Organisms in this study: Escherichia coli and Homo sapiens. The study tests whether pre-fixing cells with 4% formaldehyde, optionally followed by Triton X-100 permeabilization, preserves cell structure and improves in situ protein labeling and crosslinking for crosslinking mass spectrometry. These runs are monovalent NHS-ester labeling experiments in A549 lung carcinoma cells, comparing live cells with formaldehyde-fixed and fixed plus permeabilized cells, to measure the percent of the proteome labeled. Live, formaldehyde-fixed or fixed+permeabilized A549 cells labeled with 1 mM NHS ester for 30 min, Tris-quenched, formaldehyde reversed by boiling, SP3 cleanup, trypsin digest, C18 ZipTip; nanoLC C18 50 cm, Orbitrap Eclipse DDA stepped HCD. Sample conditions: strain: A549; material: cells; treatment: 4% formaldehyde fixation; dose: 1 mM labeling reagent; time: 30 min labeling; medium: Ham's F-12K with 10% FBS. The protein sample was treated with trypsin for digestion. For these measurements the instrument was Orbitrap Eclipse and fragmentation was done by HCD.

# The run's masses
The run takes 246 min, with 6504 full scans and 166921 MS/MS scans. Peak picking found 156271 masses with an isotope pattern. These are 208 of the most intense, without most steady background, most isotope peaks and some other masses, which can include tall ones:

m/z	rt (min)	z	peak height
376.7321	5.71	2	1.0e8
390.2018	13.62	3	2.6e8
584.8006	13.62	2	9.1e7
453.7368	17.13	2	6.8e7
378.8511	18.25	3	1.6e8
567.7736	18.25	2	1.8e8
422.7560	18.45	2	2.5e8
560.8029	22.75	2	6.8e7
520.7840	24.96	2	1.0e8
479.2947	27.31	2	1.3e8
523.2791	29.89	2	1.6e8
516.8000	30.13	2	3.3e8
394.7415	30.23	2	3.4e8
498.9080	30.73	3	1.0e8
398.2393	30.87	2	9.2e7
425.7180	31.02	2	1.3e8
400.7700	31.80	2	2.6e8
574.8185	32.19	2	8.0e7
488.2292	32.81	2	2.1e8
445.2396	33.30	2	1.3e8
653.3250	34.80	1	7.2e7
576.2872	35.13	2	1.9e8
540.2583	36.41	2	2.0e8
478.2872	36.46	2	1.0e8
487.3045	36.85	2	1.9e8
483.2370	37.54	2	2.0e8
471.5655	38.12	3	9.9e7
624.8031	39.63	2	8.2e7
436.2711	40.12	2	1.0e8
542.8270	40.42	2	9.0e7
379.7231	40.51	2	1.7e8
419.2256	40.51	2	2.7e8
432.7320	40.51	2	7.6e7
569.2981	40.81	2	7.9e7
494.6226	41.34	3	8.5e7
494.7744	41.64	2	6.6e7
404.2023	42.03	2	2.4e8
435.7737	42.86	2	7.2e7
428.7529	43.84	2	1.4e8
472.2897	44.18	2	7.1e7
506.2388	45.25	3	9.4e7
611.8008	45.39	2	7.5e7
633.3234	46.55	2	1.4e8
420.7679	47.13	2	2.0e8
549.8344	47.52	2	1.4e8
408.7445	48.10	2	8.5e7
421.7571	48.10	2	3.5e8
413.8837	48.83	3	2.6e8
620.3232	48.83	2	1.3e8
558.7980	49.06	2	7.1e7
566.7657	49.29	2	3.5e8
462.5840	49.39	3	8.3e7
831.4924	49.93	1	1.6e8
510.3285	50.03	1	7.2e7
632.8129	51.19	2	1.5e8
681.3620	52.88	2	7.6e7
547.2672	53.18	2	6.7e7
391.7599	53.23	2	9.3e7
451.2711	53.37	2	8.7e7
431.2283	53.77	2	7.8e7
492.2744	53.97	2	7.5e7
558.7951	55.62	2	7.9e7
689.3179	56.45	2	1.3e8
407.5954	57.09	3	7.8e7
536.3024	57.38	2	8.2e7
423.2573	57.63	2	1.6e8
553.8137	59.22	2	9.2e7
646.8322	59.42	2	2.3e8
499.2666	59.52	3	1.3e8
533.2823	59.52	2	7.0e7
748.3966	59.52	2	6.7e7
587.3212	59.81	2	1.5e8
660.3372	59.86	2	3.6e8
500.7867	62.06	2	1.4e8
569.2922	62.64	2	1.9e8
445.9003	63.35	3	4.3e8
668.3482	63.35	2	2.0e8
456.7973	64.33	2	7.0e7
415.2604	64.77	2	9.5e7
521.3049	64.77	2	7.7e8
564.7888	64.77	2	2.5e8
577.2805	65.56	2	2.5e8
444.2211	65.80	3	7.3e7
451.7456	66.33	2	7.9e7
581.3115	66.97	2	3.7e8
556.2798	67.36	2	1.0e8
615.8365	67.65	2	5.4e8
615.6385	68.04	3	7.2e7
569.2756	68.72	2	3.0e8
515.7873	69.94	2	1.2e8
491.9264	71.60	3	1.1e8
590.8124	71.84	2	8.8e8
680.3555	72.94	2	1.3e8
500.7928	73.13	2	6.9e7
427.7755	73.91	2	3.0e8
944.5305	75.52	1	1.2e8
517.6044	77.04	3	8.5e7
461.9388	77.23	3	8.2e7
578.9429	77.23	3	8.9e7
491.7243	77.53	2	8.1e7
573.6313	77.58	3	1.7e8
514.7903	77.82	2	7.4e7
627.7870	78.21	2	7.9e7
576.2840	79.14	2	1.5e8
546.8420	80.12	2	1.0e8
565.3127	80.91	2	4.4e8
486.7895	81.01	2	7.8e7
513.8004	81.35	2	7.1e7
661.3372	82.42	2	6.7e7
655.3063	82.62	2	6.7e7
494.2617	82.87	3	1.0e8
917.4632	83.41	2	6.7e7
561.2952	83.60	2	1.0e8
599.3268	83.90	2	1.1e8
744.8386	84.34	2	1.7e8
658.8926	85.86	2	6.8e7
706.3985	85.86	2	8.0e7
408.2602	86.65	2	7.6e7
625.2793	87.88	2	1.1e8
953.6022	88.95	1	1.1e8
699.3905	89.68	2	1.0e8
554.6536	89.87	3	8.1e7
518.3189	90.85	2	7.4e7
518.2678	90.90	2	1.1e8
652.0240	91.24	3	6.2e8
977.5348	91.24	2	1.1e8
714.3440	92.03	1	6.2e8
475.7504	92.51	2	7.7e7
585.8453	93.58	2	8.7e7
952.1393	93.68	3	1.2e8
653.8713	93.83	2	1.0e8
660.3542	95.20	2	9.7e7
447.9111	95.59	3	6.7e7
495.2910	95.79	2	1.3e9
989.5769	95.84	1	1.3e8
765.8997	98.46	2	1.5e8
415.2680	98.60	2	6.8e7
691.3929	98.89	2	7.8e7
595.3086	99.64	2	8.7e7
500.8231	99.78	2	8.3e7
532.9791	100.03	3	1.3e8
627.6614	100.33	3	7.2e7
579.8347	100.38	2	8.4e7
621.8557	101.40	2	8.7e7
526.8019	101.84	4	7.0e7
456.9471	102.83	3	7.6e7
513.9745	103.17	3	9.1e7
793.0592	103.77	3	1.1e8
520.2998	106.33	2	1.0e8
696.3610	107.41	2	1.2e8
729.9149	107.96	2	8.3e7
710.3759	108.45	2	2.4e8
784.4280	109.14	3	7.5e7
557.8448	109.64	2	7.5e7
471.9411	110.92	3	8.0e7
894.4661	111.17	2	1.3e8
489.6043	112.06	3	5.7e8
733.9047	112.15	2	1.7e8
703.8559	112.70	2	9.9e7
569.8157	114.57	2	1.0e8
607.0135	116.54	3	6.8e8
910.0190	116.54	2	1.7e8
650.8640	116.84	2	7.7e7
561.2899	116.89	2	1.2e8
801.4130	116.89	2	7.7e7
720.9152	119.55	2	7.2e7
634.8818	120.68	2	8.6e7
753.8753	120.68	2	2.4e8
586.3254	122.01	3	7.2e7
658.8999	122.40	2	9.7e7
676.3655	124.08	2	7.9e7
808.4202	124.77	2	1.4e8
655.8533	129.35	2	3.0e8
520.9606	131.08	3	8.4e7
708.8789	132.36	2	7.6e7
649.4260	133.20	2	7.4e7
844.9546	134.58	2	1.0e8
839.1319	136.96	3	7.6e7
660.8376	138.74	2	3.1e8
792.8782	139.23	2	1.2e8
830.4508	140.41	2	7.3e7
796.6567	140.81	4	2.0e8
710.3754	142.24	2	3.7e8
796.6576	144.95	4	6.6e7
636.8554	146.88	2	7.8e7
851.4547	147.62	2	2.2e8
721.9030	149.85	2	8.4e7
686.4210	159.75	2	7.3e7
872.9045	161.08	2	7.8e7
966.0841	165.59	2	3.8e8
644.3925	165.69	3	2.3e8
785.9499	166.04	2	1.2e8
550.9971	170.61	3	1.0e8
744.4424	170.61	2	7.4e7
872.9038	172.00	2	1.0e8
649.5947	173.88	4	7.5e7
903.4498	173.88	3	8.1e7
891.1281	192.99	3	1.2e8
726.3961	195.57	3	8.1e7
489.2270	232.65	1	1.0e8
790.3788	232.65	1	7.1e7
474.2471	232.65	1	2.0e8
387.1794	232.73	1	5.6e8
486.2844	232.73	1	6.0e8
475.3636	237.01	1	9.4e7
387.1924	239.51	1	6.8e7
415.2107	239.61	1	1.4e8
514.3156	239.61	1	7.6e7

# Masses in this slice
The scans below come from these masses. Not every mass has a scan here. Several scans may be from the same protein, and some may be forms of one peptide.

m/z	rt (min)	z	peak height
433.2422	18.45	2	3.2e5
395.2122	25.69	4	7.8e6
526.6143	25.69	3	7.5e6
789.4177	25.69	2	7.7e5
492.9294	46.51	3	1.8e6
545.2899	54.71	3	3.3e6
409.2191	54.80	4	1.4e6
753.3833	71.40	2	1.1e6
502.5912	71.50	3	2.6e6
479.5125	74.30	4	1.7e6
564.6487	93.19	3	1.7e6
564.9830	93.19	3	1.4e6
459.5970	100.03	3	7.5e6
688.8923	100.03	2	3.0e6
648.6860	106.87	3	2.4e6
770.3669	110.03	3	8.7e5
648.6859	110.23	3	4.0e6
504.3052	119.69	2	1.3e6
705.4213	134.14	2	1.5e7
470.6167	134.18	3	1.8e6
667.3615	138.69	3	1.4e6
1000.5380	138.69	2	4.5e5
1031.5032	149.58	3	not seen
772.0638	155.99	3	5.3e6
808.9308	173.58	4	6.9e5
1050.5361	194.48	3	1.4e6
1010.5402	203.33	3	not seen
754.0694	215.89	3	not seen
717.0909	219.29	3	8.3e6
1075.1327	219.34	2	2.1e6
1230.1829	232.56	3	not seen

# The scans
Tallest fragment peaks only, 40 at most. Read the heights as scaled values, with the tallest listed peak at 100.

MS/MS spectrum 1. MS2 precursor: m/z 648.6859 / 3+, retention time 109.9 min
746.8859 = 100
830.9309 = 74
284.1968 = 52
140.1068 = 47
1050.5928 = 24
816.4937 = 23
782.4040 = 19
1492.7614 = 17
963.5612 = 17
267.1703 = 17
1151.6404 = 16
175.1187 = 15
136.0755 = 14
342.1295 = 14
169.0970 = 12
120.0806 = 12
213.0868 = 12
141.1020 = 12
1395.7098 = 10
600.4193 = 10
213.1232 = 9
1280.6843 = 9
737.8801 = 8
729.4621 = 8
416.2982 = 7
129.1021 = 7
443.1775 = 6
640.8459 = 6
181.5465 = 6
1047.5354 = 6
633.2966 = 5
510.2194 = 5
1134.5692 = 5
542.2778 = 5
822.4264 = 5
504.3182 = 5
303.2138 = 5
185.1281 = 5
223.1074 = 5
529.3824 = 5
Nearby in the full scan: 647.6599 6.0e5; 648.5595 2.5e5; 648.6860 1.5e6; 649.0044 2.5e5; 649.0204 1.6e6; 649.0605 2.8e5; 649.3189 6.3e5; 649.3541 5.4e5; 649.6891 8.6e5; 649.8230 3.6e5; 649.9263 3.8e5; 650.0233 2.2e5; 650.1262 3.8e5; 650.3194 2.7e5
Ion assignments: 175.1187 -> y1; 303.2138 -> y2; 416.2982 -> y3; 529.3824 -> y4; 600.4193 -> y5; 729.4621 -> y6; 816.4937 -> y7; 963.5612 -> y8; 1050.5928 -> y9; 1151.6404 -> y10; 1280.6843 -> y11; 640.8459 -> y11++; 1395.7098 -> y12; 1492.7614 -> y13; 746.8859 -> y13++; 782.4040 -> y14++; 830.9309 -> y15++; 284.1968 -> b2; 737.8801 -> y13-H2O++; 267.1703 -> b2-NH3; 141.1020 -> internal PA-CO; 169.0970 -> internal PA; 185.1281 -> internal AL; 213.0868 -> internal PD; 342.1295 -> internal PDE; 443.1775 -> internal PDET; 510.2194 -> internal PAPDE; 120.0806 -> imm(F)
Proposed peptide: VK(+56.03)PAPDETSFSEALLKR
Confidence: fairly confident, 90%
From: Interleukin enhancer-binding factor 2 (ILF2, Q12905)

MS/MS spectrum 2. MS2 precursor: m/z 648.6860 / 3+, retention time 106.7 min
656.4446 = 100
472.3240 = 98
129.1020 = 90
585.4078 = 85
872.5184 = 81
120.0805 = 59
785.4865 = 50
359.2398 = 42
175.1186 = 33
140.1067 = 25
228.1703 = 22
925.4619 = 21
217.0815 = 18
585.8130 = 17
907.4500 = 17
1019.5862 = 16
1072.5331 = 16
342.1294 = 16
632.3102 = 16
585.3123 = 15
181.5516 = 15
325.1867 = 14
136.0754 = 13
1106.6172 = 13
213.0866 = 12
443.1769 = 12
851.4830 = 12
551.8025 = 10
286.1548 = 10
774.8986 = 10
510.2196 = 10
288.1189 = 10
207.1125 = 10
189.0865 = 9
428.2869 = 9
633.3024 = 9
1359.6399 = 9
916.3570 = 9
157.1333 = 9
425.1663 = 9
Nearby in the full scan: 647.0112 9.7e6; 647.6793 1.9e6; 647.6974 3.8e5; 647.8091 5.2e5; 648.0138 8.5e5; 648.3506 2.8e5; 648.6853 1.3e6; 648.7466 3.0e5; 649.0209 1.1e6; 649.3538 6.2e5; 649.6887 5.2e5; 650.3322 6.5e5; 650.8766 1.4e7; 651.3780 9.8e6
Ion assignments: 175.1186 -> y1; 359.2398 -> y2; 472.3240 -> y3; 585.4078 -> y4; 656.4446 -> y5; 785.4865 -> y6; 872.5184 -> y7; 1019.5862 -> y8; 1106.6172 -> y9; 774.8986 -> y13++; 228.1703 -> b2; 925.4619 -> b9; 1072.5331 -> b10; 1359.6399 -> b13; 907.4500 -> b9-H2O; 189.0865 -> internal TS; 213.0866 -> internal PD; 217.0815 -> internal SE; 288.1189 -> internal SEA; 342.1294 -> internal PDE; 443.1769 -> internal PDET; 510.2196 -> internal PAPDE; 120.0805 -> imm(F)
Proposed peptide: VKPAPDETSFSEALLK(+56.03)R
Confidence: fairly confident, 90%
From: Interleukin enhancer-binding factor 2 (ILF2, Q12905)

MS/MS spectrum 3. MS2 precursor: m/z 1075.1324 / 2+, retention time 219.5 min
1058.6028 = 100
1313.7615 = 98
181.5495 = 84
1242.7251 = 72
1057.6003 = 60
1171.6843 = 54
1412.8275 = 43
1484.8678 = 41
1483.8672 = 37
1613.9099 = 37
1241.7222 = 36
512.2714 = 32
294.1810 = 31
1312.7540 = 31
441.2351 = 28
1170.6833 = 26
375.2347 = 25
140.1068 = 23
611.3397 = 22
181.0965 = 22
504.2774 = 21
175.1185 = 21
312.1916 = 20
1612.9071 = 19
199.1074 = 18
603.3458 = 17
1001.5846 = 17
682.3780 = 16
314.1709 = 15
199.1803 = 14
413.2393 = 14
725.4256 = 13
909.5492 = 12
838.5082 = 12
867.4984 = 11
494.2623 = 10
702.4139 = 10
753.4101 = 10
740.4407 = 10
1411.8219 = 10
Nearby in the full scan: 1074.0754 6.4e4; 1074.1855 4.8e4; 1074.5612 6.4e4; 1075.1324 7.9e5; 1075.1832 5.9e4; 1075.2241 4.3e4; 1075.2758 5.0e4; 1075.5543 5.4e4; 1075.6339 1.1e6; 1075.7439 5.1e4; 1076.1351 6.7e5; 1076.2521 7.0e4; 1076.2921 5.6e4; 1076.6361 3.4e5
Ion assignments: 175.1185 -> y1; 375.2347 -> y3; 504.2774 -> y4; 603.3458 -> y5; 702.4139 -> y6; 1057.6003 -> y9; 1170.6833 -> y10; 1241.7222 -> y11; 1312.7540 -> y12; 1411.8219 -> y13; 199.1803 -> a2; 294.1810 -> internal LPT-H2O; 312.1916 -> internal LPT; 314.1709 -> internal LEA; 413.2393 -> internal LEAV; 441.2351 -> internal PTLE; 512.2714 -> internal PTLEA; 611.3397 -> internal PTLEAV
Proposed peptide: ILPTLEAVAALGNK(+56.03)VVESLR
Confidence: fairly confident, 85%
From: Interleukin enhancer-binding factor 2 (ILF2, Q12905)

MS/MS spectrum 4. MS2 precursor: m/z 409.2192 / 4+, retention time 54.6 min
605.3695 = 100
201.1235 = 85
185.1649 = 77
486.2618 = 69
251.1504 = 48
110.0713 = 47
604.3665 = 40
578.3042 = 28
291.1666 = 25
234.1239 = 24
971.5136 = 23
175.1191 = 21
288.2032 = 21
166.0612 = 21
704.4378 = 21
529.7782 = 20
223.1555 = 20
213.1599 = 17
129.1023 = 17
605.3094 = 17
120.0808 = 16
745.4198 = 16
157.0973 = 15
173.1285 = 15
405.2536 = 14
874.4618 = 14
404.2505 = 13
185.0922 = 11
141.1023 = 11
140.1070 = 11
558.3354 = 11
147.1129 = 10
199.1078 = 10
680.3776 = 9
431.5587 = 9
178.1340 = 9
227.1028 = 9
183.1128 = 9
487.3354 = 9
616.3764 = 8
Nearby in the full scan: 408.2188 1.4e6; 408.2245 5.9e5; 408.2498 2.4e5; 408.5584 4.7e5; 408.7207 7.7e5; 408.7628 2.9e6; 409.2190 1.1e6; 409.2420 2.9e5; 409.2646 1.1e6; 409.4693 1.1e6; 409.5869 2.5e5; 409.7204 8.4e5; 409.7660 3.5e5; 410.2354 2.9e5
Ion assignments: 147.1129 -> y1; 487.3354 -> y3; 616.3764 -> y4; 745.4198 -> y5; 874.4618 -> y6; 971.5136 -> y7; 486.2618 -> y7++; 529.7782 -> y8++; 578.3042 -> y9++; 431.5587 -> y10+++; 129.1023 -> y1-H2O; 201.1235 -> a2; 110.0713 -> imm(H)
Proposed peptide: DLLHPSPEEEK(+56.03)RK
Confidence: fairly confident, 90%
From: Small ribosomal subunit protein eS27 (RPS27, P42677)

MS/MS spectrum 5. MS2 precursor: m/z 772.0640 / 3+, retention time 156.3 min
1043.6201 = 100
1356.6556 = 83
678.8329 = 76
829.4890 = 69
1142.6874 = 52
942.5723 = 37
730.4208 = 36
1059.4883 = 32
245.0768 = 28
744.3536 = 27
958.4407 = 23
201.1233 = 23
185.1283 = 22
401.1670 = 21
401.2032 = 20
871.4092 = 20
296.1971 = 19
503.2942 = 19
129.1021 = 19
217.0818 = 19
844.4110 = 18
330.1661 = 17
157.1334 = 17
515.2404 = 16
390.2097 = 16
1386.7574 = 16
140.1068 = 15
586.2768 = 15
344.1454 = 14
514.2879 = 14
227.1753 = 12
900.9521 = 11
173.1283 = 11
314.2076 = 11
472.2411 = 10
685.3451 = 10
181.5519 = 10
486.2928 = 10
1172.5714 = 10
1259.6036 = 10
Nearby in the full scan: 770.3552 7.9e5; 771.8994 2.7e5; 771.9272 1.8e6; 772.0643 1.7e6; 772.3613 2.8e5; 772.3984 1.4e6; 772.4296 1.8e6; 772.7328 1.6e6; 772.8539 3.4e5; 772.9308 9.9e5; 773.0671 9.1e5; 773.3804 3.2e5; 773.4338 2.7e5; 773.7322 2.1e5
Ion assignments: 515.2404 -> y4; 586.2768 -> y5; 685.3451 -> y6; 871.4092 -> y8; 958.4407 -> y9; 1059.4883 -> y10; 1172.5714 -> y11; 1259.6036 -> y12; 1356.6556 -> y13; 678.8329 -> y13++; 744.3536 -> y14++; 844.4110 -> y16++; 900.9521 -> y17++; 185.1283 -> b2; 401.2032 -> b4; 514.2879 -> b5; 129.1021 -> y1-H2O; 201.1233 -> y2-NH3; 157.1334 -> a2; 486.2928 -> a5; 217.0818 -> internal TD; 227.1753 -> internal LL; 296.1971 -> internal LLS-H2O; 314.2076 -> internal LLS; 330.1661 -> internal TDL
Proposed peptide: LATDLLSLMPSLTSGEVAHC(+57.02)AK
Confidence: confident, 99%
From: FAST kinase domain-containing protein 4 (TBRG4, Q969Z0)
Probably co-isolated: GVDEVTIVNILTNR (2+, m/z 771.93): 390.2097 -> y3; 401.1670 -> b4; 503.2942 -> y4; 730.4208 -> y6; 829.4890 -> y7; 942.5723 -> y8; 1043.6201 -> y9; 1142.6874 -> y10; 1386.7574 -> y12

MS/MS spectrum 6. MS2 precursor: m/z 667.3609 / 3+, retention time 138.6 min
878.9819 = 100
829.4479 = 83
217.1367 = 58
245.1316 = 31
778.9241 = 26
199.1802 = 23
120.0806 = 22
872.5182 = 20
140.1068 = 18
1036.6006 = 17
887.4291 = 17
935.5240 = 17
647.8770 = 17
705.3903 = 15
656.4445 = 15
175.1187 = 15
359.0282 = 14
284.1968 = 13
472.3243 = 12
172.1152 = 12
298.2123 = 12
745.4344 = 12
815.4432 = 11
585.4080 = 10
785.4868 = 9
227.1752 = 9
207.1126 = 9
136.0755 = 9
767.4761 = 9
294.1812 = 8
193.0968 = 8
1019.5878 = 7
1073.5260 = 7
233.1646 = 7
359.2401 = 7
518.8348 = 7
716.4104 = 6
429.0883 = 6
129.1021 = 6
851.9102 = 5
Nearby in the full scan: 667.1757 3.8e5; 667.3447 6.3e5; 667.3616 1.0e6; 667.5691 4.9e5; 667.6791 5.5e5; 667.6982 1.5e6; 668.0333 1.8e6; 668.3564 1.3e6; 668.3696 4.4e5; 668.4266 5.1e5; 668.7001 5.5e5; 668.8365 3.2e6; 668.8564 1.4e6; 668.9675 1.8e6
Against scan 2, this peptide measures about 56.02 Da heavier. Recurring here: that scan's y1, y2, y3, y4, y5, y6, y7 and y8. Moved by the same mass: that scan's b2 to 284.1968.
Ion assignments: 175.1187 -> y1; 359.2401 -> y2; 472.3243 -> y3; 585.4080 -> y4; 656.4445 -> y5; 785.4868 -> y6; 872.5182 -> y7; 1019.5878 -> y8; 284.1968 -> b2; 767.4761 -> y6-H2O; 120.0806 -> imm(F)
Proposed peptide: VK(+56.03)PAPDETSFSEALLK(+56.03)R
Confidence: fairly confident, 90%
From: Interleukin enhancer-binding factor 2 (ILF2, Q12905)

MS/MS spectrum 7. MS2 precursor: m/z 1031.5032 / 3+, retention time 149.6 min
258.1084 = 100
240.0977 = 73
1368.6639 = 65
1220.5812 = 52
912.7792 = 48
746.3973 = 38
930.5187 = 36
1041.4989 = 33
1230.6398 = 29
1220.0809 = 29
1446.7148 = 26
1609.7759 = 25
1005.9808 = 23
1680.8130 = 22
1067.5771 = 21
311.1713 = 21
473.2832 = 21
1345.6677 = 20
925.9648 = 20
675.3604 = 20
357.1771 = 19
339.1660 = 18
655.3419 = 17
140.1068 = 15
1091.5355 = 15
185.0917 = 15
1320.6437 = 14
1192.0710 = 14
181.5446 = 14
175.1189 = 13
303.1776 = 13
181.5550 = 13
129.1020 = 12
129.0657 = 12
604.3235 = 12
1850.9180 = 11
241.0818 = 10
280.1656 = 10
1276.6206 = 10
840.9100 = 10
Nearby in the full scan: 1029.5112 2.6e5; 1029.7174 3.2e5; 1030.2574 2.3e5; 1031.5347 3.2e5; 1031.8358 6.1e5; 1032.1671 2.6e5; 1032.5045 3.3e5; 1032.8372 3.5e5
Ion assignments: 175.1189 -> y1; 303.1776 -> y3; 473.2832 -> y5; 604.3235 -> y6; 675.3604 -> y7; 746.3973 -> y8; 930.5187 -> y9; 1067.5771 -> y10; 1230.6398 -> y11; 1345.6677 -> y12; 1446.7148 -> y13; 1609.7759 -> y14; 1680.8130 -> y15; 840.9100 -> y15++; 1850.9180 -> y17; 925.9648 -> y17++; 1005.9808 -> y18++; 1041.4989 -> y19++; 1220.0809 -> y23++; 1276.6206 -> y24++; 1368.6639 -> y26++; 912.7792 -> y26+++; 258.1084 -> b2; 357.1771 -> b3; 240.0977 -> b2-H2O; 241.0818 -> b2-NH3; 339.1660 -> b3-H2O; 129.0657 -> internal GA; 185.0917 -> internal PS; 1220.5812 -> y23++ iso1
Proposed peptide: EQVPSLGSNVAC(+57.02)GLAYTDYHK(+56.03)AAMGLGAR
Confidence: fairly confident, 90%
From: 2-hydroxyacyl-CoA lyase 2 (ILVBL, A1L0T0)

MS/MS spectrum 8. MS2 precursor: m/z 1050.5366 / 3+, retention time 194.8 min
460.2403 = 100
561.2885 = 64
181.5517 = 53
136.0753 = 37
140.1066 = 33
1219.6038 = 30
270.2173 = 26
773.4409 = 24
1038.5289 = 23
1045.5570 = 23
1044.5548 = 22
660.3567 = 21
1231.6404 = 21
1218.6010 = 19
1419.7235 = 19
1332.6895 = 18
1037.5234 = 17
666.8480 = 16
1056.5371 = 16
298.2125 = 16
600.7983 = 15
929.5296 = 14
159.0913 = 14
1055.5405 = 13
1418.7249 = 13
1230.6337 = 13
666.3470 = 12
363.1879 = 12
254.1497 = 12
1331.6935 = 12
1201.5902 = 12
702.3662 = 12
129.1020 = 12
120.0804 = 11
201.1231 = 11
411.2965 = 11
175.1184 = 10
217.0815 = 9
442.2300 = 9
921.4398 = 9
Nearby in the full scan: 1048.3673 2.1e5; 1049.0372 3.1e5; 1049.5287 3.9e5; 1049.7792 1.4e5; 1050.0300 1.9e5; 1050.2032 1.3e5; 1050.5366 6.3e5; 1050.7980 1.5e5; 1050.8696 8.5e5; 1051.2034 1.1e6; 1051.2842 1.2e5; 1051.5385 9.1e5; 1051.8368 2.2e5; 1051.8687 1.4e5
Ion assignments: 363.1879 -> y3; 460.2403 -> y4; 561.2885 -> y5; 660.3567 -> y6; 773.4409 -> y7; 929.5296 -> y9; 1044.5548 -> y10; 1230.6337 -> y11; 1418.7249 -> y13; 298.2125 -> b2; 411.2965 -> b3; 1055.5405 -> b10; 1218.6010 -> b11; 1331.6935 -> b12; 666.3470 -> b12++; 129.1020 -> y1-H2O; 442.2300 -> y4-H2O; 1037.5234 -> b10-H2O; 600.7983 -> b11-H2O++; 270.2173 -> a2; 201.1231 -> internal IS; 217.0815 -> internal SE; 136.0753 -> imm(Y); 159.0913 -> imm(W); 666.8480 -> b12++ iso1; 1045.5570 -> y10 iso1; 1056.5371 -> b10 iso1; 1332.6895 -> b12 iso1; 1419.7235 -> y13 iso1
Proposed peptide: K(+56.03)ILGQEGDASYLASEISTWDGVIVTPSEK
Confidence: leaning, 75%
Lower-ranked matches: (+56.03)-KILGQEGDASYLASEISTWDGVIVTPSEK - doubtful, 10%
Positional isomers that this scan does not fully resolve.
From: Interleukin enhancer-binding factor 2 (ILF2, Q12905)

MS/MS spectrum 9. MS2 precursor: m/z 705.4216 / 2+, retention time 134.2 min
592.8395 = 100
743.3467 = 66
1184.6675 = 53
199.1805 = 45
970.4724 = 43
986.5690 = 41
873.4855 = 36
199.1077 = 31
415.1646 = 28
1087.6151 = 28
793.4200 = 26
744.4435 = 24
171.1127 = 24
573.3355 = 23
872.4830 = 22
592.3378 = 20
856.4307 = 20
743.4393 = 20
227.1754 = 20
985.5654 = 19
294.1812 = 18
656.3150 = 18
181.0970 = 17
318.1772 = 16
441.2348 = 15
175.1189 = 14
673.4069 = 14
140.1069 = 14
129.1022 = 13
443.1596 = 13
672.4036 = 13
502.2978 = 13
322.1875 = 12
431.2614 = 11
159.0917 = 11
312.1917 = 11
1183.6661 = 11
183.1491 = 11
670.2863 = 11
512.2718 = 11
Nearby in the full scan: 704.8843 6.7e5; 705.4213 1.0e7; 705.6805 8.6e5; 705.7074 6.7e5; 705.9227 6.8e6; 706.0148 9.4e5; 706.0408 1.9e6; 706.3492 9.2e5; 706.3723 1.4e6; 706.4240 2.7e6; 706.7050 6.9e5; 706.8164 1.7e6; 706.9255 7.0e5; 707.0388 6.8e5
Compared with scan 3, the neutral mass is about 739.42 Da lighter. Moved by the same mass: scan 3's y9 to 318.1772 (y3 here), y10 to 431.2614 (y4 here), y11 to 502.2978 (y5 here), y12 to 573.3355 (y6 here), y13 to 672.4036 (y7 here).
Ion assignments: 318.1772 -> y3; 431.2614 -> y4; 502.2978 -> y5; 573.3355 -> y6; 672.4036 -> y7; 743.4393 -> y8; 872.4830 -> y9; 985.5654 -> y10; 1183.6661 -> y12; 592.3378 -> y12++; 227.1754 -> b2; 129.1022 -> y1-H2O; 199.1805 -> a2; 294.1812 -> internal LPT-H2O; 312.1917 -> internal LPT; 441.2348 -> internal PTLE; 512.2718 -> internal PTLEA
Proposed peptide: ILPTLEAVAALGNK
Confidence: confident, 99%
From: Interleukin enhancer-binding factor 2 (ILF2, Q12905)

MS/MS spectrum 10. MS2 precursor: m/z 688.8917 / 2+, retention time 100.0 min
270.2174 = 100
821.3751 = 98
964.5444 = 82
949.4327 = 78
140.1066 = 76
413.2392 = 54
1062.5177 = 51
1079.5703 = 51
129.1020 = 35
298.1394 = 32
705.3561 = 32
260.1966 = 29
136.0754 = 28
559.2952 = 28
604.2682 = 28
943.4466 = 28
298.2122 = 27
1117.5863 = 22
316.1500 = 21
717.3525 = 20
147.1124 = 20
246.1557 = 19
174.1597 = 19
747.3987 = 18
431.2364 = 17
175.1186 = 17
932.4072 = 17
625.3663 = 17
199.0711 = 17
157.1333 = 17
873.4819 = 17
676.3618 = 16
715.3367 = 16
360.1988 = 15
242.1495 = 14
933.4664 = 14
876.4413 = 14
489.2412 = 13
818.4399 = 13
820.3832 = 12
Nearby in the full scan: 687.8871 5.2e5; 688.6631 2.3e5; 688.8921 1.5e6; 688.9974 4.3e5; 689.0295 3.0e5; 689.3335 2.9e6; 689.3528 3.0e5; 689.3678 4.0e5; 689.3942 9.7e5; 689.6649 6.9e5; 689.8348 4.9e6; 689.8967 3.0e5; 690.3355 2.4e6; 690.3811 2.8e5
Ion assignments: 147.1124 -> y1; 260.1966 -> y2; 625.3663 -> y5; 964.5444 -> y8; 1079.5703 -> y9; 298.2122 -> b2; 413.2392 -> b3; 1117.5863 -> b9; 559.2952 -> b9++; 129.1020 -> y1-H2O; 157.1333 -> a1; 270.2174 -> a2; 705.3561 -> internal PELHLD
Proposed peptide: K(+56.03)LDPELHLDIK
Confidence: fairly confident, 90%
From: Interleukin enhancer-binding factor 2 (ILF2, Q12905)

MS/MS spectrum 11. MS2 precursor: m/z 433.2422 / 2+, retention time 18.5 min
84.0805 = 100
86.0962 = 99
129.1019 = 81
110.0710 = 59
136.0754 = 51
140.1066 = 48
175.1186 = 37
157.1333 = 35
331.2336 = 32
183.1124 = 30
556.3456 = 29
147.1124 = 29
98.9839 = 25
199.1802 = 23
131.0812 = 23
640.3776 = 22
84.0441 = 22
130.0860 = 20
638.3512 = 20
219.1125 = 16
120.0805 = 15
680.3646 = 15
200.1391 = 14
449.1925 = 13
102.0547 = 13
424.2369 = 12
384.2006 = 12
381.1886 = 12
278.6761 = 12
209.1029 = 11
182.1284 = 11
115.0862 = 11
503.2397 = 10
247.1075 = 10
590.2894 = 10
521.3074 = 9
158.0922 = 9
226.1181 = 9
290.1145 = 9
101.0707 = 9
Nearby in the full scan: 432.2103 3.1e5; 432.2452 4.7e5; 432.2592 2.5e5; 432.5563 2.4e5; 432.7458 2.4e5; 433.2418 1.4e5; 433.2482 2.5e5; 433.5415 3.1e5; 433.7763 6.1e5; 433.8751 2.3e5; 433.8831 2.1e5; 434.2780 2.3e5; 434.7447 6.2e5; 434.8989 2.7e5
Ion assignments: 147.1124 -> y1; 331.2336 -> y2; 638.3512 -> y5; 129.1019 -> y1-H2O; 130.0860 -> y1-NH3; 101.0707 -> a1; 200.1391 -> a2; 424.2369 -> parent-H2O++; 84.0441 -> imm(Q-NH3); 84.0805 -> imm(K-NH3); 136.0754 -> imm(Y)
Proposed peptide: QVGSYK(+56.03)K
Confidence: leaning, 65%
From: Interleukin enhancer-binding factor 2 (ILF2, Q12905), if the peptide is right

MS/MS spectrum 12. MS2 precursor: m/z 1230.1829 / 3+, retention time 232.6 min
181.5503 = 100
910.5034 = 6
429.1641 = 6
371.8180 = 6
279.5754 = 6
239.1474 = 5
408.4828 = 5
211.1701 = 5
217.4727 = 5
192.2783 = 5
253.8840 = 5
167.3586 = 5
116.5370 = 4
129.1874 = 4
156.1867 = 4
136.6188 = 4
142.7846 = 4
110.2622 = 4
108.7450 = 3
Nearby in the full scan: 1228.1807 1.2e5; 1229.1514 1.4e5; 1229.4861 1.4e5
Ion assignments: no ion series assigned
Proposed peptide: no peptide assigned

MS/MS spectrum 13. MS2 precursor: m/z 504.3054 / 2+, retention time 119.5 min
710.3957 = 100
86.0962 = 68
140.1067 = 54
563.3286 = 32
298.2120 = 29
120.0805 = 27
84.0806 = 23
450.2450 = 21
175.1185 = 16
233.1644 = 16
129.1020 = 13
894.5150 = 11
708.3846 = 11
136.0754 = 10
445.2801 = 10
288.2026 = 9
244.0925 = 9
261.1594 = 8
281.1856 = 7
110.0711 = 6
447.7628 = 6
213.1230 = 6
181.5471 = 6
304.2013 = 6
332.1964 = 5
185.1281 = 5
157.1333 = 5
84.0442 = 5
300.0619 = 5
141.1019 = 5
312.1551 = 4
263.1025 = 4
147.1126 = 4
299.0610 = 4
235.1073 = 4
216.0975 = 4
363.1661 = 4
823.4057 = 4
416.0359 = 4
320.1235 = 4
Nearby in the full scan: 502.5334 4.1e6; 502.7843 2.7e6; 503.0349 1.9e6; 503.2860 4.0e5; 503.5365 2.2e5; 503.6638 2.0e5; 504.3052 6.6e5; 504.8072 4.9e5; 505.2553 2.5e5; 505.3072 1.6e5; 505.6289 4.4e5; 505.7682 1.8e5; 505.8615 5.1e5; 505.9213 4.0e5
Ion assignments: 175.1185 -> y1; 450.2450 -> y4; 563.3286 -> y5; 710.3957 -> y6; 894.5150 -> y7; 447.7628 -> y7++; 298.2120 -> b2; 445.2801 -> b3; 281.1856 -> b2-NH3; 233.1644 -> internal FL-CO; 261.1594 -> internal FL; 304.2013 -> internal K(+56.03)F-CO; 332.1964 -> internal K(+56.03)F; 86.0962 -> imm(L/I); 120.0805 -> imm(F)
Proposed peptide: LK(+56.03)FLGFAR
Confidence: fairly confident, 90%
From: Ganglioside-induced differentiation-associated protein 1 (GDAP1, Q8TB36)

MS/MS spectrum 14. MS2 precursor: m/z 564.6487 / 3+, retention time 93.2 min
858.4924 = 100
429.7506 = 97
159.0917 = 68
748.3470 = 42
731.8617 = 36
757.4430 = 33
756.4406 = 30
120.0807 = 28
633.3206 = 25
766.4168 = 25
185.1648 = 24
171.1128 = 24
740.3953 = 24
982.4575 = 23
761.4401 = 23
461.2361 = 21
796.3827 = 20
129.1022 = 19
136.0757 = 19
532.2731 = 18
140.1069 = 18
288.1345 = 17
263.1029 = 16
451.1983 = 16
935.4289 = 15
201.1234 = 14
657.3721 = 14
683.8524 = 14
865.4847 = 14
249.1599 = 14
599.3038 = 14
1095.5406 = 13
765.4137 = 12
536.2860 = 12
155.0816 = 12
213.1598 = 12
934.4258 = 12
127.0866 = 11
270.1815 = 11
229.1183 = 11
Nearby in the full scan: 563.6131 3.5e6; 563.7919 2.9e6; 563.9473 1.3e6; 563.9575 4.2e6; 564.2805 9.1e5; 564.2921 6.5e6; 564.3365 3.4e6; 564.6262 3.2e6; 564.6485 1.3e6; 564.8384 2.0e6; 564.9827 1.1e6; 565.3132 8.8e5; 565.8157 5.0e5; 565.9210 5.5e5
Ion assignments: 982.4575 -> y8; 1095.5406 -> y9; 683.8524 -> y11++; 740.3953 -> y12++; 213.1598 -> b2; 185.1648 -> a2; 136.0757 -> imm(Y)
Proposed peptide: LVLSK(+56.03)LYEEGSNKR
Confidence: tentative, 40%
From: Proteasome subunit alpha type-3 (PSMA3, P25788), if the peptide is right

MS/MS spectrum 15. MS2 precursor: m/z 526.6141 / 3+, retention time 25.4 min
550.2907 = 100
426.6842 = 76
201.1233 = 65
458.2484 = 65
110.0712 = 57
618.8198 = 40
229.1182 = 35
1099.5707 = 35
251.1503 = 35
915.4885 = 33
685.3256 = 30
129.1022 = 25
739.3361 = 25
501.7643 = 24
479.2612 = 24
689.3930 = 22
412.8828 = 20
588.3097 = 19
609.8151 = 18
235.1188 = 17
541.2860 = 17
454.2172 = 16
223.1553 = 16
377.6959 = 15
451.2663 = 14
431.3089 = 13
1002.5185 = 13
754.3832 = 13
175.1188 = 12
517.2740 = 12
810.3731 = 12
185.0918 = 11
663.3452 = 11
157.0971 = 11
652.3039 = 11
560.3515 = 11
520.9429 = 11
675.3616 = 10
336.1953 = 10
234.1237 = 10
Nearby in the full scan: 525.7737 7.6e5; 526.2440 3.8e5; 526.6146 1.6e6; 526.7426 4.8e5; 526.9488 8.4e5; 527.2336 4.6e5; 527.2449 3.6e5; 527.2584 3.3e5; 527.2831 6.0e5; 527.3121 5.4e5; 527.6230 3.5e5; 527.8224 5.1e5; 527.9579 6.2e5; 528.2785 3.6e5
Against scan 4, the neutral mass is about 56.03 Da lighter. Shifted by that mass, divided by the ion's charge: that scan's y3 to 431.3089, y4 to 560.3515, y5 to 689.3930, y7 to 915.4885, y7++ to 458.2484.
Ion assignments: 431.3089 -> y3; 560.3515 -> y4; 689.3930 -> y5; 915.4885 -> y7; 458.2484 -> y7++; 1002.5185 -> y8; 501.7643 -> y8++; 1099.5707 -> y9; 550.2907 -> y9++; 618.8198 -> y10++; 412.8828 -> y10+++; 675.3616 -> y11++; 229.1182 -> b2; 479.2612 -> b4; 663.3452 -> b6; 129.1022 -> y1-H2O; 336.1953 -> y5-H2O++; 541.2860 -> y9-H2O++; 609.8151 -> y10-H2O++; 201.1233 -> a2; 451.2663 -> a4; 520.9429 -> parent-NH3+++; 157.0971 -> internal PS-CO; 185.0918 -> internal PS; 223.1553 -> internal LH-CO; 235.1188 -> internal HP; 251.1503 -> internal LH; 110.0712 -> imm(H)
Proposed peptide: DLLHPSPEEEKRK
Confidence: confident, 99%
From: Small ribosomal subunit protein eS27 (RPS27, P42677)

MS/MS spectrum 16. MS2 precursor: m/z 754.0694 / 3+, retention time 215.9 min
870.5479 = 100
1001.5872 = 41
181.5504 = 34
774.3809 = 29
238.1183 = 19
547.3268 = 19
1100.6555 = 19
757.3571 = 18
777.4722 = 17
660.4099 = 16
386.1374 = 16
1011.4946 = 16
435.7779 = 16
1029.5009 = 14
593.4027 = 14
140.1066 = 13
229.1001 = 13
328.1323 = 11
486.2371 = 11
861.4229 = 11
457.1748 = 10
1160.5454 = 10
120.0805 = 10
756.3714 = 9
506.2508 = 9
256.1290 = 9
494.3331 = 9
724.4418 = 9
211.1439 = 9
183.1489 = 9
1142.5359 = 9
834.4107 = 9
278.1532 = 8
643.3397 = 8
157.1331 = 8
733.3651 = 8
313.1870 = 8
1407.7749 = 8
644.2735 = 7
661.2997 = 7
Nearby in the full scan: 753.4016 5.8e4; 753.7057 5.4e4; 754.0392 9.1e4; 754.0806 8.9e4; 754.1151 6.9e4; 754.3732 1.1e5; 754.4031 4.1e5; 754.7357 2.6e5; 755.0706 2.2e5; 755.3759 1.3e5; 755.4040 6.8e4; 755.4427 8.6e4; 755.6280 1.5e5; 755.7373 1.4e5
Ion assignments: 278.1532 -> y2; 547.3268 -> y5; 660.4099 -> y6; 870.5479 -> y8; 435.7779 -> y8++; 1001.5872 -> y9; 1100.6555 -> y10; 661.2997 -> b7; 774.3809 -> b8; 1029.5009 -> b11; 1160.5454 -> b12; 644.2735 -> b7-NH3; 756.3714 -> b8-H2O; 757.3571 -> b8-NH3; 1011.4946 -> b11-H2O; 1142.5359 -> b12-H2O; 183.1489 -> internal LP-CO; 211.1439 -> internal LP; 229.1001 -> internal MP; 238.1183 -> internal PAS-H2O; 256.1290 -> internal PAS; 486.2371 -> internal PASMV; 494.3331 -> internal PLLGL; 593.4027 -> internal PLLGLV
Proposed peptide: MSANSGLLPASMVMPLLGLVMK
Confidence: fairly confident, 90%
From: Dolichol kinase (DOLK, Q9UPQ8)

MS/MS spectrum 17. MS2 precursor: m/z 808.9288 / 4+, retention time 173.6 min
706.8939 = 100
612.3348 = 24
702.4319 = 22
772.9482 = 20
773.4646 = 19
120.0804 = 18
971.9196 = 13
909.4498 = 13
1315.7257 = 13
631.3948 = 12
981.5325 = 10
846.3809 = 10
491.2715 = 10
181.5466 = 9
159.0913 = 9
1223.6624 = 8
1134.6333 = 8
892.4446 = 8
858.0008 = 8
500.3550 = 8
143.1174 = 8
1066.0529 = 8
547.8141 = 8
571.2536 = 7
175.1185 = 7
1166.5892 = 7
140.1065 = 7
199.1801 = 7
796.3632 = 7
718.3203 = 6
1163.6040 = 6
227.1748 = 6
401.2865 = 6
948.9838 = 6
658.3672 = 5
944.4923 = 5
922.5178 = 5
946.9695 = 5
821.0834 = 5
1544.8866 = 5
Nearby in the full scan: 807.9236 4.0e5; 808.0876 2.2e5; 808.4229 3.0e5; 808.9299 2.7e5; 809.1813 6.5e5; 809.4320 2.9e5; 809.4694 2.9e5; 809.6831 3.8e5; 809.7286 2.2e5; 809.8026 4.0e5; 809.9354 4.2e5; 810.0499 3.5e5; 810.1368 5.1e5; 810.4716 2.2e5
Ion assignments: 175.1185 -> y1; 401.2865 -> y3; 500.3550 -> y4; 631.3948 -> y5; 702.4319 -> y6; 773.4646 -> y7; 892.4446 -> y17++; 948.9838 -> y18++; 981.5325 -> b8; 491.2715 -> b8++; 547.8141 -> b9++; 1223.6624 -> b10; 612.3348 -> b10++; 1066.0529 -> b19++; 1166.5892 -> b21++
Proposed peptide: K(+56.03)ATRPEELLELLGGSHDLDSNQAAMVLIR
Confidence: doubtful, 15%
Lower-ranked matches: (+56.03)-KATRPEELLELLGGSHDLDSNQAAMVLIR - doubtful, 15%
Positional isomers that this scan does not fully resolve.
From: FAST kinase domain-containing protein 4 (TBRG4, Q969Z0), if the peptide is right

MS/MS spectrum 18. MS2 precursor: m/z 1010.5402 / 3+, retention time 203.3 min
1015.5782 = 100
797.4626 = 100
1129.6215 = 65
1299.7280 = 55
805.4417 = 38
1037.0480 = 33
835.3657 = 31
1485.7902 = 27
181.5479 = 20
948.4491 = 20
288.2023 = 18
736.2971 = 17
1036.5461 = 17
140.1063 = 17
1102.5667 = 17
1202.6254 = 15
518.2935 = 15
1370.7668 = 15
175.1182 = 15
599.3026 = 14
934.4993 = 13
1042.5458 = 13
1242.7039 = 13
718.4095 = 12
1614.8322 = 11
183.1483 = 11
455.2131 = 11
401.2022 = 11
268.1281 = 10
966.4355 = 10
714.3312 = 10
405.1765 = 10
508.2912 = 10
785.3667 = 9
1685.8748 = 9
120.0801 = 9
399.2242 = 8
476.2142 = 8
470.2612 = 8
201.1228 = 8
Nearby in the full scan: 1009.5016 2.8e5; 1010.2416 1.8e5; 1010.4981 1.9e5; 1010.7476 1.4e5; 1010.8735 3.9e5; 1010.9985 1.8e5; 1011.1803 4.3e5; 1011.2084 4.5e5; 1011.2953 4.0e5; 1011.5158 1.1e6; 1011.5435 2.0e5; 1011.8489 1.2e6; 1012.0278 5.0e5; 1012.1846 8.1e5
Ion assignments: 1036.5461 -> y19++; 401.2022 -> b4; 120.0801 -> imm(F); 1037.0480 -> y19++ iso1
Proposed peptide: LATDLLSLMPSLTSGEVAHC(+57.02)AKSFALLK(+56.03)
Confidence: doubtful, 35%
From: FAST kinase domain-containing protein 4 (TBRG4, Q969Z0), if the peptide is right

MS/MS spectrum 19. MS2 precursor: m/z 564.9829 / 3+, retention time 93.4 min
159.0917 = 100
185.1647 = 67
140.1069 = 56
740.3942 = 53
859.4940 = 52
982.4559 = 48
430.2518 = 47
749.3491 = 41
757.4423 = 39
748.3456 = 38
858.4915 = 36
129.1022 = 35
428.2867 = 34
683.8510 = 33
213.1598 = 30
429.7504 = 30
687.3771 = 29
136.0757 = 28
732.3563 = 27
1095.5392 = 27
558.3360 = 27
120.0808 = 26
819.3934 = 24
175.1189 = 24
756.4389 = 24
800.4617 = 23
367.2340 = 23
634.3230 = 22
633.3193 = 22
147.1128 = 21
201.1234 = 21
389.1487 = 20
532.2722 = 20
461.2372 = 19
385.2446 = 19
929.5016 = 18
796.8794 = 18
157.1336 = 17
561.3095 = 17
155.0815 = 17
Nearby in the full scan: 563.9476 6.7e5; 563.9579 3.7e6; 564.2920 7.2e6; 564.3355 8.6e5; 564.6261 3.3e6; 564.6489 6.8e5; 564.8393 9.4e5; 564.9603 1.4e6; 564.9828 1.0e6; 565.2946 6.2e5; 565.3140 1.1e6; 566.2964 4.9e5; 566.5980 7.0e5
Ion assignments: 175.1189 -> y1; 561.3095 -> y5; 819.3934 -> y7; 982.4559 -> y8; 1095.5392 -> y9; 683.8510 -> y11++; 740.3942 -> y12++; 213.1598 -> b2; 185.1647 -> a2; 367.2340 -> internal LSK(+56.03)-H2O; 385.2446 -> internal LSK(+56.03); 136.0757 -> imm(Y)
Proposed peptide: LVLSK(+56.03)LYEEGSNKR at M+1
Confidence: fairly confident, 90%
From: Proteasome subunit alpha type-3 (PSMA3, P25788)

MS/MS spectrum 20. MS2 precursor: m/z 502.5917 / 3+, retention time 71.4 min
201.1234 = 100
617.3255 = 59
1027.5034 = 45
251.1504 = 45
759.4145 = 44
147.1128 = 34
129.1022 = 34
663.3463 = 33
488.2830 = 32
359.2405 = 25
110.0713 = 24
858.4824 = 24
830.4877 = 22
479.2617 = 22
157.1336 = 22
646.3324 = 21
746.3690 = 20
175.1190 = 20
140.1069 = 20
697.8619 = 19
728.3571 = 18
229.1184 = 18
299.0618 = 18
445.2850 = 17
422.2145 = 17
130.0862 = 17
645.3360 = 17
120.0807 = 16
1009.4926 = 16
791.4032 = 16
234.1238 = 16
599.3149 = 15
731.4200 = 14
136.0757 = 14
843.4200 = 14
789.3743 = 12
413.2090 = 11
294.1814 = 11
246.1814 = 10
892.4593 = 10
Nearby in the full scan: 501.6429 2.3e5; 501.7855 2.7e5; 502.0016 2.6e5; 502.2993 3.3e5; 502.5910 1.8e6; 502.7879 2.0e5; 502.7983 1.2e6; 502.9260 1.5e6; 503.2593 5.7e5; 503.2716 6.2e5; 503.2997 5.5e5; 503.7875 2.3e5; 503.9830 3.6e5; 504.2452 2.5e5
Compared with scan 4, the neutral mass is about 128.09 Da lighter. Shifted by that mass: that scan's y3 to 359.2405 (y2 here), y4 to 488.2830 (y3 here), y5 to 617.3255 (y4 here), y6 to 746.3690 (y5 here), y7 to 843.4200 (y6 here).
Ion assignments: 175.1190 -> y1; 359.2405 -> y2; 488.2830 -> y3; 617.3255 -> y4; 746.3690 -> y5; 843.4200 -> y6; 422.2145 -> y6++; 1027.5034 -> y8; 229.1184 -> b2; 479.2617 -> b4; 663.3463 -> b6; 599.3149 -> y4-H2O; 728.3571 -> y5-H2O; 413.2090 -> y6-H2O++; 1009.4926 -> y8-H2O; 645.3360 -> b6-H2O; 201.1234 -> a2; 251.1504 -> internal LH; 110.0713 -> imm(H)
Proposed peptide: DLLHPSPEEEK(+56.03)R
Confidence: fairly confident, 90%
From: Small ribosomal subunit protein eS27 (RPS27, P42677)

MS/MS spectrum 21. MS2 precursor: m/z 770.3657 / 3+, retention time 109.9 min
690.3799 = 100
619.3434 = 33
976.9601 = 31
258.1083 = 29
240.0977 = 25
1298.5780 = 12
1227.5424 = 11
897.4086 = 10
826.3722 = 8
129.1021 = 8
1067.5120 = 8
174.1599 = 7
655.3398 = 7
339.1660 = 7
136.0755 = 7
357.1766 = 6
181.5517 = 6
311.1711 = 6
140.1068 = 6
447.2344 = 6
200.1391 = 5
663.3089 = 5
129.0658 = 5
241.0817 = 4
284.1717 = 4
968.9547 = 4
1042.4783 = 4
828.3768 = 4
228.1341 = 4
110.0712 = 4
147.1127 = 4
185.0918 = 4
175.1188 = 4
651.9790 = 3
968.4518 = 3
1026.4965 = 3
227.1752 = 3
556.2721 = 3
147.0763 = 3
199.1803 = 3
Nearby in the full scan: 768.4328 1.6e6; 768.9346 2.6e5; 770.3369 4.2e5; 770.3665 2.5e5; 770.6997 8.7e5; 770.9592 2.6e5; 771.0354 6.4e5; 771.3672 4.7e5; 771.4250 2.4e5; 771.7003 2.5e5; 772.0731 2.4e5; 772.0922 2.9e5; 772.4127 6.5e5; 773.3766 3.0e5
Compared with scan 7, this peptide measures about 783.41 Da lighter. Shared peaks include that scan's b2 and b3. Shifted by that mass: scan 7's y10 to 284.1717 (y2 here), y11 to 447.2344 (y3 here), y13 to 663.3089 (y5 here), y14 to 826.3722 (y6 here), y15 to 897.4086 (y7 here).
Ion assignments: 147.1127 -> y1; 284.1717 -> y2; 447.2344 -> y3; 663.3089 -> y5; 826.3722 -> y6; 897.4086 -> y7; 1067.5120 -> y9; 1227.5424 -> y10; 1298.5780 -> y11; 828.3768 -> y15++; 976.9601 -> y18++; 1026.4965 -> y19++; 258.1083 -> b2; 357.1766 -> b3; 129.1021 -> y1-H2O; 968.4518 -> y18-NH3++; 240.0977 -> b2-H2O; 241.0817 -> b2-NH3; 339.1660 -> b3-H2O; 185.0918 -> internal PS; 200.1391 -> internal QV-CO; 228.1341 -> internal QV; 556.2721 -> internal PSLGSN; 110.0712 -> imm(H); 136.0755 -> imm(Y); 968.9547 -> y18-NH3++ iso1
Proposed peptide: EQVPSLGSNVAC(+57.02)GLAYTDYHK
Confidence: confident, 99%
From: 2-hydroxyacyl-CoA lyase 2 (ILVBL, A1L0T0)

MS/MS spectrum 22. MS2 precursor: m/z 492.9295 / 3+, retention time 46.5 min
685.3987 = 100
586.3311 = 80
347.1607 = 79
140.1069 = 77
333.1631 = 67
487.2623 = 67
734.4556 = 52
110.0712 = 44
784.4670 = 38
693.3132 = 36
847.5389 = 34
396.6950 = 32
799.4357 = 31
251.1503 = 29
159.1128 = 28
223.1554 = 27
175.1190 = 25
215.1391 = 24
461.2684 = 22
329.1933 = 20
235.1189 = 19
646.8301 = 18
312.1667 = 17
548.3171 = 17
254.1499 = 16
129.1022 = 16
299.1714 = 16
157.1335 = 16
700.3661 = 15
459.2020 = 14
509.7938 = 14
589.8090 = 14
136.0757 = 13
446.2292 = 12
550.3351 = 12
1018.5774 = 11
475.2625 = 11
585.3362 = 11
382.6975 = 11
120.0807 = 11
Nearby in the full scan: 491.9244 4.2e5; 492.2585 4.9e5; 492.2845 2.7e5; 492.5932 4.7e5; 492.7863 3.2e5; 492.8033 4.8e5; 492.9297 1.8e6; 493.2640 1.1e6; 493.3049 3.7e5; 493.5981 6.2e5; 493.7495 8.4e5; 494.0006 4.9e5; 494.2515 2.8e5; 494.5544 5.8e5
Ion assignments: 175.1190 -> y1; 329.1933 -> y3; 487.2623 -> y5; 586.3311 -> y6; 685.3987 -> y7; 784.4670 -> y8; 461.2684 -> y9++; 1018.5774 -> y10; 509.7938 -> y10++; 589.8090 -> y11++; 646.8301 -> y12++; 299.1714 -> b2; 459.2020 -> b3; 693.3132 -> b5; 347.1607 -> b5++; 396.6950 -> b6++; 446.2292 -> b7++; 312.1667 -> y3-NH3; 157.1335 -> a1; 235.1189 -> internal PH; 110.0712 -> imm(H)
Proposed peptide: (+56.03)-KNC(+57.02)PHVVVGTPGR
Confidence: tentative, 55%
Lower-ranked matches: K(+56.03)NC(+57.02)PHVVVGTPGR - doubtful, 30%
Positional isomers that this scan does not fully resolve.
From: ATP-dependent RNA helicase DDX39A (DDX39A, O00148)

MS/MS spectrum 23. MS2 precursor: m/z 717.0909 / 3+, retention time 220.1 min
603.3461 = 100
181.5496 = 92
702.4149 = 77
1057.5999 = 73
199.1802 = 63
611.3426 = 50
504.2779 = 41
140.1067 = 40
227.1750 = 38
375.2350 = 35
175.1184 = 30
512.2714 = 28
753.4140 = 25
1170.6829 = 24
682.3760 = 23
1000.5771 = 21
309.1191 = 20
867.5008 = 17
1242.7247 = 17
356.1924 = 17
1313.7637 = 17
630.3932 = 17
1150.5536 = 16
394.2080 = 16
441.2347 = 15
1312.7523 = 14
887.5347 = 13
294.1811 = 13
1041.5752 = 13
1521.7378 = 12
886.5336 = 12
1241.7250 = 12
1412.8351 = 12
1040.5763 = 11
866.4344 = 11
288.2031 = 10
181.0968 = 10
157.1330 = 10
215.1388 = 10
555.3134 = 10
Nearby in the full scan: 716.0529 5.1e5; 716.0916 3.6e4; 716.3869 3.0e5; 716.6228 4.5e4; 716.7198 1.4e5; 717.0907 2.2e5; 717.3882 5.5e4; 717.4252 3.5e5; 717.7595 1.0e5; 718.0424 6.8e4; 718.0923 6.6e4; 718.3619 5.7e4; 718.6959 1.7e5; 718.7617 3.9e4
Same neutral mass as scan 3, at another charge. Recurring here: scan 3's y3, y4, y5, y6, y9, y10, y11 and y12.
Ion assignments: 175.1184 -> y1; 288.2031 -> y2; 375.2350 -> y3; 504.2779 -> y4; 603.3461 -> y5; 702.4149 -> y6; 886.5336 -> y7; 1000.5771 -> y8; 1057.5999 -> y9; 1170.6829 -> y10; 1241.7250 -> y11; 1312.7523 -> y12; 227.1750 -> b2; 1040.5763 -> y9-NH3; 199.1802 -> a2; 215.1388 -> internal TL; 356.1924 -> internal GNK(+56.03); 441.2347 -> internal PTLE; 512.2714 -> internal PTLEA; 611.3426 -> internal PTLEAV; 887.5347 -> y7 iso1; 1041.5752 -> y9-NH3 iso1; 1242.7247 -> y11 iso1; 1313.7637 -> y12 iso1
Proposed peptide: ILPTLEAVAALGNK(+56.03)VVESLR
Confidence: fairly confident, 90%
From: Interleukin enhancer-binding factor 2 (ILF2, Q12905)

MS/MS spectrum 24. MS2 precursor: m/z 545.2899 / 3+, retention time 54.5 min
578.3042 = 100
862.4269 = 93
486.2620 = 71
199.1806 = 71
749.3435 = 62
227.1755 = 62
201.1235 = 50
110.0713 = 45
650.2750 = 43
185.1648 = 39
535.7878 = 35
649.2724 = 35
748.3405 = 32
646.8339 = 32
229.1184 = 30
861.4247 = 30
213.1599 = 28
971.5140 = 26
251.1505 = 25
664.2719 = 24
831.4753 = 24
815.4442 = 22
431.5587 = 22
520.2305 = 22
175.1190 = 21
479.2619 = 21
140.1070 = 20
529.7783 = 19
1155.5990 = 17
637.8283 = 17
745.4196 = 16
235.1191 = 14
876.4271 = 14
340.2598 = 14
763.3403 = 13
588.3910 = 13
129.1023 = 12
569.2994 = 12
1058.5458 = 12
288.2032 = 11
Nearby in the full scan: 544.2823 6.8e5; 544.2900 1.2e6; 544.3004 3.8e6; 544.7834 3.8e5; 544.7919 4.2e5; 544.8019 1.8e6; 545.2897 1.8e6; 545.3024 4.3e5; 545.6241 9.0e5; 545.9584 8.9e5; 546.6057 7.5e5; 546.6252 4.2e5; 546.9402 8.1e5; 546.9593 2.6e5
Same neutral mass as scan 4, in a different charge state and at about the same time. Shared peaks include that scan's y5, y7, y7++, y8++, y9++ and y10+++.
Ion assignments: 745.4196 -> y5; 971.5140 -> y7; 486.2620 -> y7++; 1058.5458 -> y8; 529.7783 -> y8++; 1155.5990 -> y9; 578.3042 -> y9++; 646.8339 -> y10++; 431.5587 -> y10+++; 229.1184 -> b2; 479.2619 -> b4; 129.1023 -> y1-H2O; 569.2994 -> y9-H2O++; 637.8283 -> y10-H2O++; 201.1235 -> a2; 110.0713 -> imm(H)
Proposed peptide: DLLHPSPEEEK(+56.03)RK
Confidence: leaning, 80%
From: Small ribosomal subunit protein eS27 (RPS27, P42677), if the peptide is right

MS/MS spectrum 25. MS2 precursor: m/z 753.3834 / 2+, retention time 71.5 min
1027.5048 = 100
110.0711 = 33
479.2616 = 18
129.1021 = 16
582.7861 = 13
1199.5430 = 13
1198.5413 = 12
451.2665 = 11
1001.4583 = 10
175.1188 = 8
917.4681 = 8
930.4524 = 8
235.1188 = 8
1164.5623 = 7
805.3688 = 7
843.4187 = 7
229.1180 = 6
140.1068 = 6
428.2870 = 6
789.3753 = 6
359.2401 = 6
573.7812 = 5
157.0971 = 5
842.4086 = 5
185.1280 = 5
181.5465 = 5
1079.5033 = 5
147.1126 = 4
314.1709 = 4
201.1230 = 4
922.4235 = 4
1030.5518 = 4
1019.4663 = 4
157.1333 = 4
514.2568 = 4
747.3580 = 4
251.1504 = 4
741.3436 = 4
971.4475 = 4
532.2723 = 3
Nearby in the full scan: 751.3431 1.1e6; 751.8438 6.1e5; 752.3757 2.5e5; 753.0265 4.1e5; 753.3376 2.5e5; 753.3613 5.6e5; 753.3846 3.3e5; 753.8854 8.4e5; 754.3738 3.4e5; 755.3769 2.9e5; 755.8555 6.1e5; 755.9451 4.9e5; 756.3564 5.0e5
The same neutral mass as scan 20, at another charge and at about the same time. Shared peaks include that scan's b2, b4, y1, y2, y6 and y8.
Ion assignments: 175.1188 -> y1; 359.2401 -> y2; 843.4187 -> y6; 930.4524 -> y7; 1027.5048 -> y8; 514.2568 -> y8++; 1164.5623 -> y9; 582.7861 -> y9++; 229.1180 -> b2; 479.2616 -> b4; 573.7812 -> y9-H2O++; 201.1230 -> a2; 451.2665 -> a4; 235.1188 -> internal HP; 251.1504 -> internal LH; 314.1709 -> internal EK(+56.03); 110.0711 -> imm(H)
Proposed peptide: DLLHPSPEEEK(+56.03)R
Confidence: fairly confident, 90%
From: Small ribosomal subunit protein eS27 (RPS27, P42677)

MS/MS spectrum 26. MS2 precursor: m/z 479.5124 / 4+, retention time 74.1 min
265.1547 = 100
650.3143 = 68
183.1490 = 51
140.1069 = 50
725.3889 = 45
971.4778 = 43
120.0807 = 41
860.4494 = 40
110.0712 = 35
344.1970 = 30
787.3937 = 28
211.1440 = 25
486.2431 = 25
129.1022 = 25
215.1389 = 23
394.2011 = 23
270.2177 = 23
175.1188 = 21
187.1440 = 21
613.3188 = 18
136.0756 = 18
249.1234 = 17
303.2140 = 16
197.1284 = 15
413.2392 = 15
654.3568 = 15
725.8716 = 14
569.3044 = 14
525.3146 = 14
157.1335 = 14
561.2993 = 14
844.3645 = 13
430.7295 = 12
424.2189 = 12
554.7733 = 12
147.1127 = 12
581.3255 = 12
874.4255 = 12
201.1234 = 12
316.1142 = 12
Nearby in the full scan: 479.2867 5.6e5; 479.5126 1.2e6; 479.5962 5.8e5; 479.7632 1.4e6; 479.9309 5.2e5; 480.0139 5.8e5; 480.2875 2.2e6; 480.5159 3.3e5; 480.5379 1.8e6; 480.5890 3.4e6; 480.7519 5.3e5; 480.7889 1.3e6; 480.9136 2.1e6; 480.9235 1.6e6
Ion assignments: 175.1188 -> y1; 303.2140 -> y2; 561.2993 -> y4; 787.3937 -> y6; 394.2011 -> y6++; 874.4255 -> y7; 971.4778 -> y8; 486.2431 -> y8++; 554.7733 -> y9++; 211.1440 -> b2; 581.3255 -> b5; 183.1490 -> a2; 413.2392 -> internal K(+56.03)DL; 110.0712 -> imm(H)
Proposed peptide: PLAK(+56.03)DLLHPSPEEEKR
Confidence: fairly confident, 85%
From: Small ribosomal subunit protein eS27 (RPS27, P42677)

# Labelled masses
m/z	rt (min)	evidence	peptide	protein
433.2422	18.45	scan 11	QVGSYK(+56.03)K (uncertain)	ILF2, if the peptide is right
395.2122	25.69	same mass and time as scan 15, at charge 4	DLLHPSPEEEKRK	RPS27
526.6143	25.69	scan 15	DLLHPSPEEEKRK	RPS27
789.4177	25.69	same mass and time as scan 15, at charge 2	DLLHPSPEEEKRK	RPS27
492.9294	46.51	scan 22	(+56.03)-KNC(+57.02)PHVVVGTPGR (site uncertain)	DDX39A
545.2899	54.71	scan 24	DLLHPSPEEEK(+56.03)RK (uncertain)	RPS27, if the peptide is right
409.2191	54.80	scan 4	DLLHPSPEEEK(+56.03)RK	RPS27
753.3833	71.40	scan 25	DLLHPSPEEEK(+56.03)R	RPS27
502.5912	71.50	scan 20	DLLHPSPEEEK(+56.03)R	RPS27
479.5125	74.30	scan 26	PLAK(+56.03)DLLHPSPEEEKR	RPS27
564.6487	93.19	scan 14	LVLSK(+56.03)LYEEGSNKR (only a guess)	PSMA3, if the peptide is right
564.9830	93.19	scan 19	LVLSK(+56.03)LYEEGSNKR at M+1	PSMA3
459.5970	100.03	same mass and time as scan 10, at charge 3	K(+56.03)LDPELHLDIK	ILF2
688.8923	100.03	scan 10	K(+56.03)LDPELHLDIK	ILF2
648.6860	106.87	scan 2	VKPAPDETSFSEALLK(+56.03)R	ILF2
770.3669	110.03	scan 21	EQVPSLGSNVAC(+57.02)GLAYTDYHK	ILVBL
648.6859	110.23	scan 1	VK(+56.03)PAPDETSFSEALLKR	ILF2
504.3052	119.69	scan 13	LK(+56.03)FLGFAR	GDAP1
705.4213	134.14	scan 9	ILPTLEAVAALGNK	ILF2
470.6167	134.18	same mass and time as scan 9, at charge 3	ILPTLEAVAALGNK	ILF2
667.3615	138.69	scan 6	VK(+56.03)PAPDETSFSEALLK(+56.03)R	ILF2
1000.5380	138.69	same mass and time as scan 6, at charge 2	VK(+56.03)PAPDETSFSEALLK(+56.03)R	ILF2
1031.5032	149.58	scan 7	EQVPSLGSNVAC(+57.02)GLAYTDYHK(+56.03)AAMGLGAR	ILVBL
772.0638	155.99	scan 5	LATDLLSLMPSLTSGEVAHC(+57.02)AK	TBRG4
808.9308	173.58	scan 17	K(+56.03)ATRPEELLELLGGSHDLDSNQAAMVLIR (only a guess)	TBRG4, if the peptide is right
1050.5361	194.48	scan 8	K(+56.03)ILGQEGDASYLASEISTWDGVIVTPSEK (site uncertain)	ILF2
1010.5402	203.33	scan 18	LATDLLSLMPSLTSGEVAHC(+57.02)AKSFALLK(+56.03) (only a guess)	TBRG4, if the peptide is right
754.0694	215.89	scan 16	MSANSGLLPASMVMPLLGLVMK	DOLK
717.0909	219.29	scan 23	ILPTLEAVAALGNK(+56.03)VVESLR	ILF2
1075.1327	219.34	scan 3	ILPTLEAVAALGNK(+56.03)VVESLR	ILF2
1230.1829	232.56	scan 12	unknown	-

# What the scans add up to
- Scans 1, 2, 3, 6, 8, 9, 10 and 23: 5 peptides of Interleukin enhancer-binding factor 2 (ILF2, Q12905). These scans cover residues 44-60, 128-147, 186-196 and 328-356 of its 390 residues. Scan 11 may belong here too.
- Scans 4, 15, 20, 25 and 26: 3 peptides of Small ribosomal subunit protein eS27 (RPS27, P42677). These scans cover residues 2-18 of its 84 residues. Scan 24 may belong here too.
- Scans 7 and 21: 2 peptides of 2-hydroxyacyl-CoA lyase 2 (ILVBL, A1L0T0). These scans cover residues 557-585 of its 632 residues.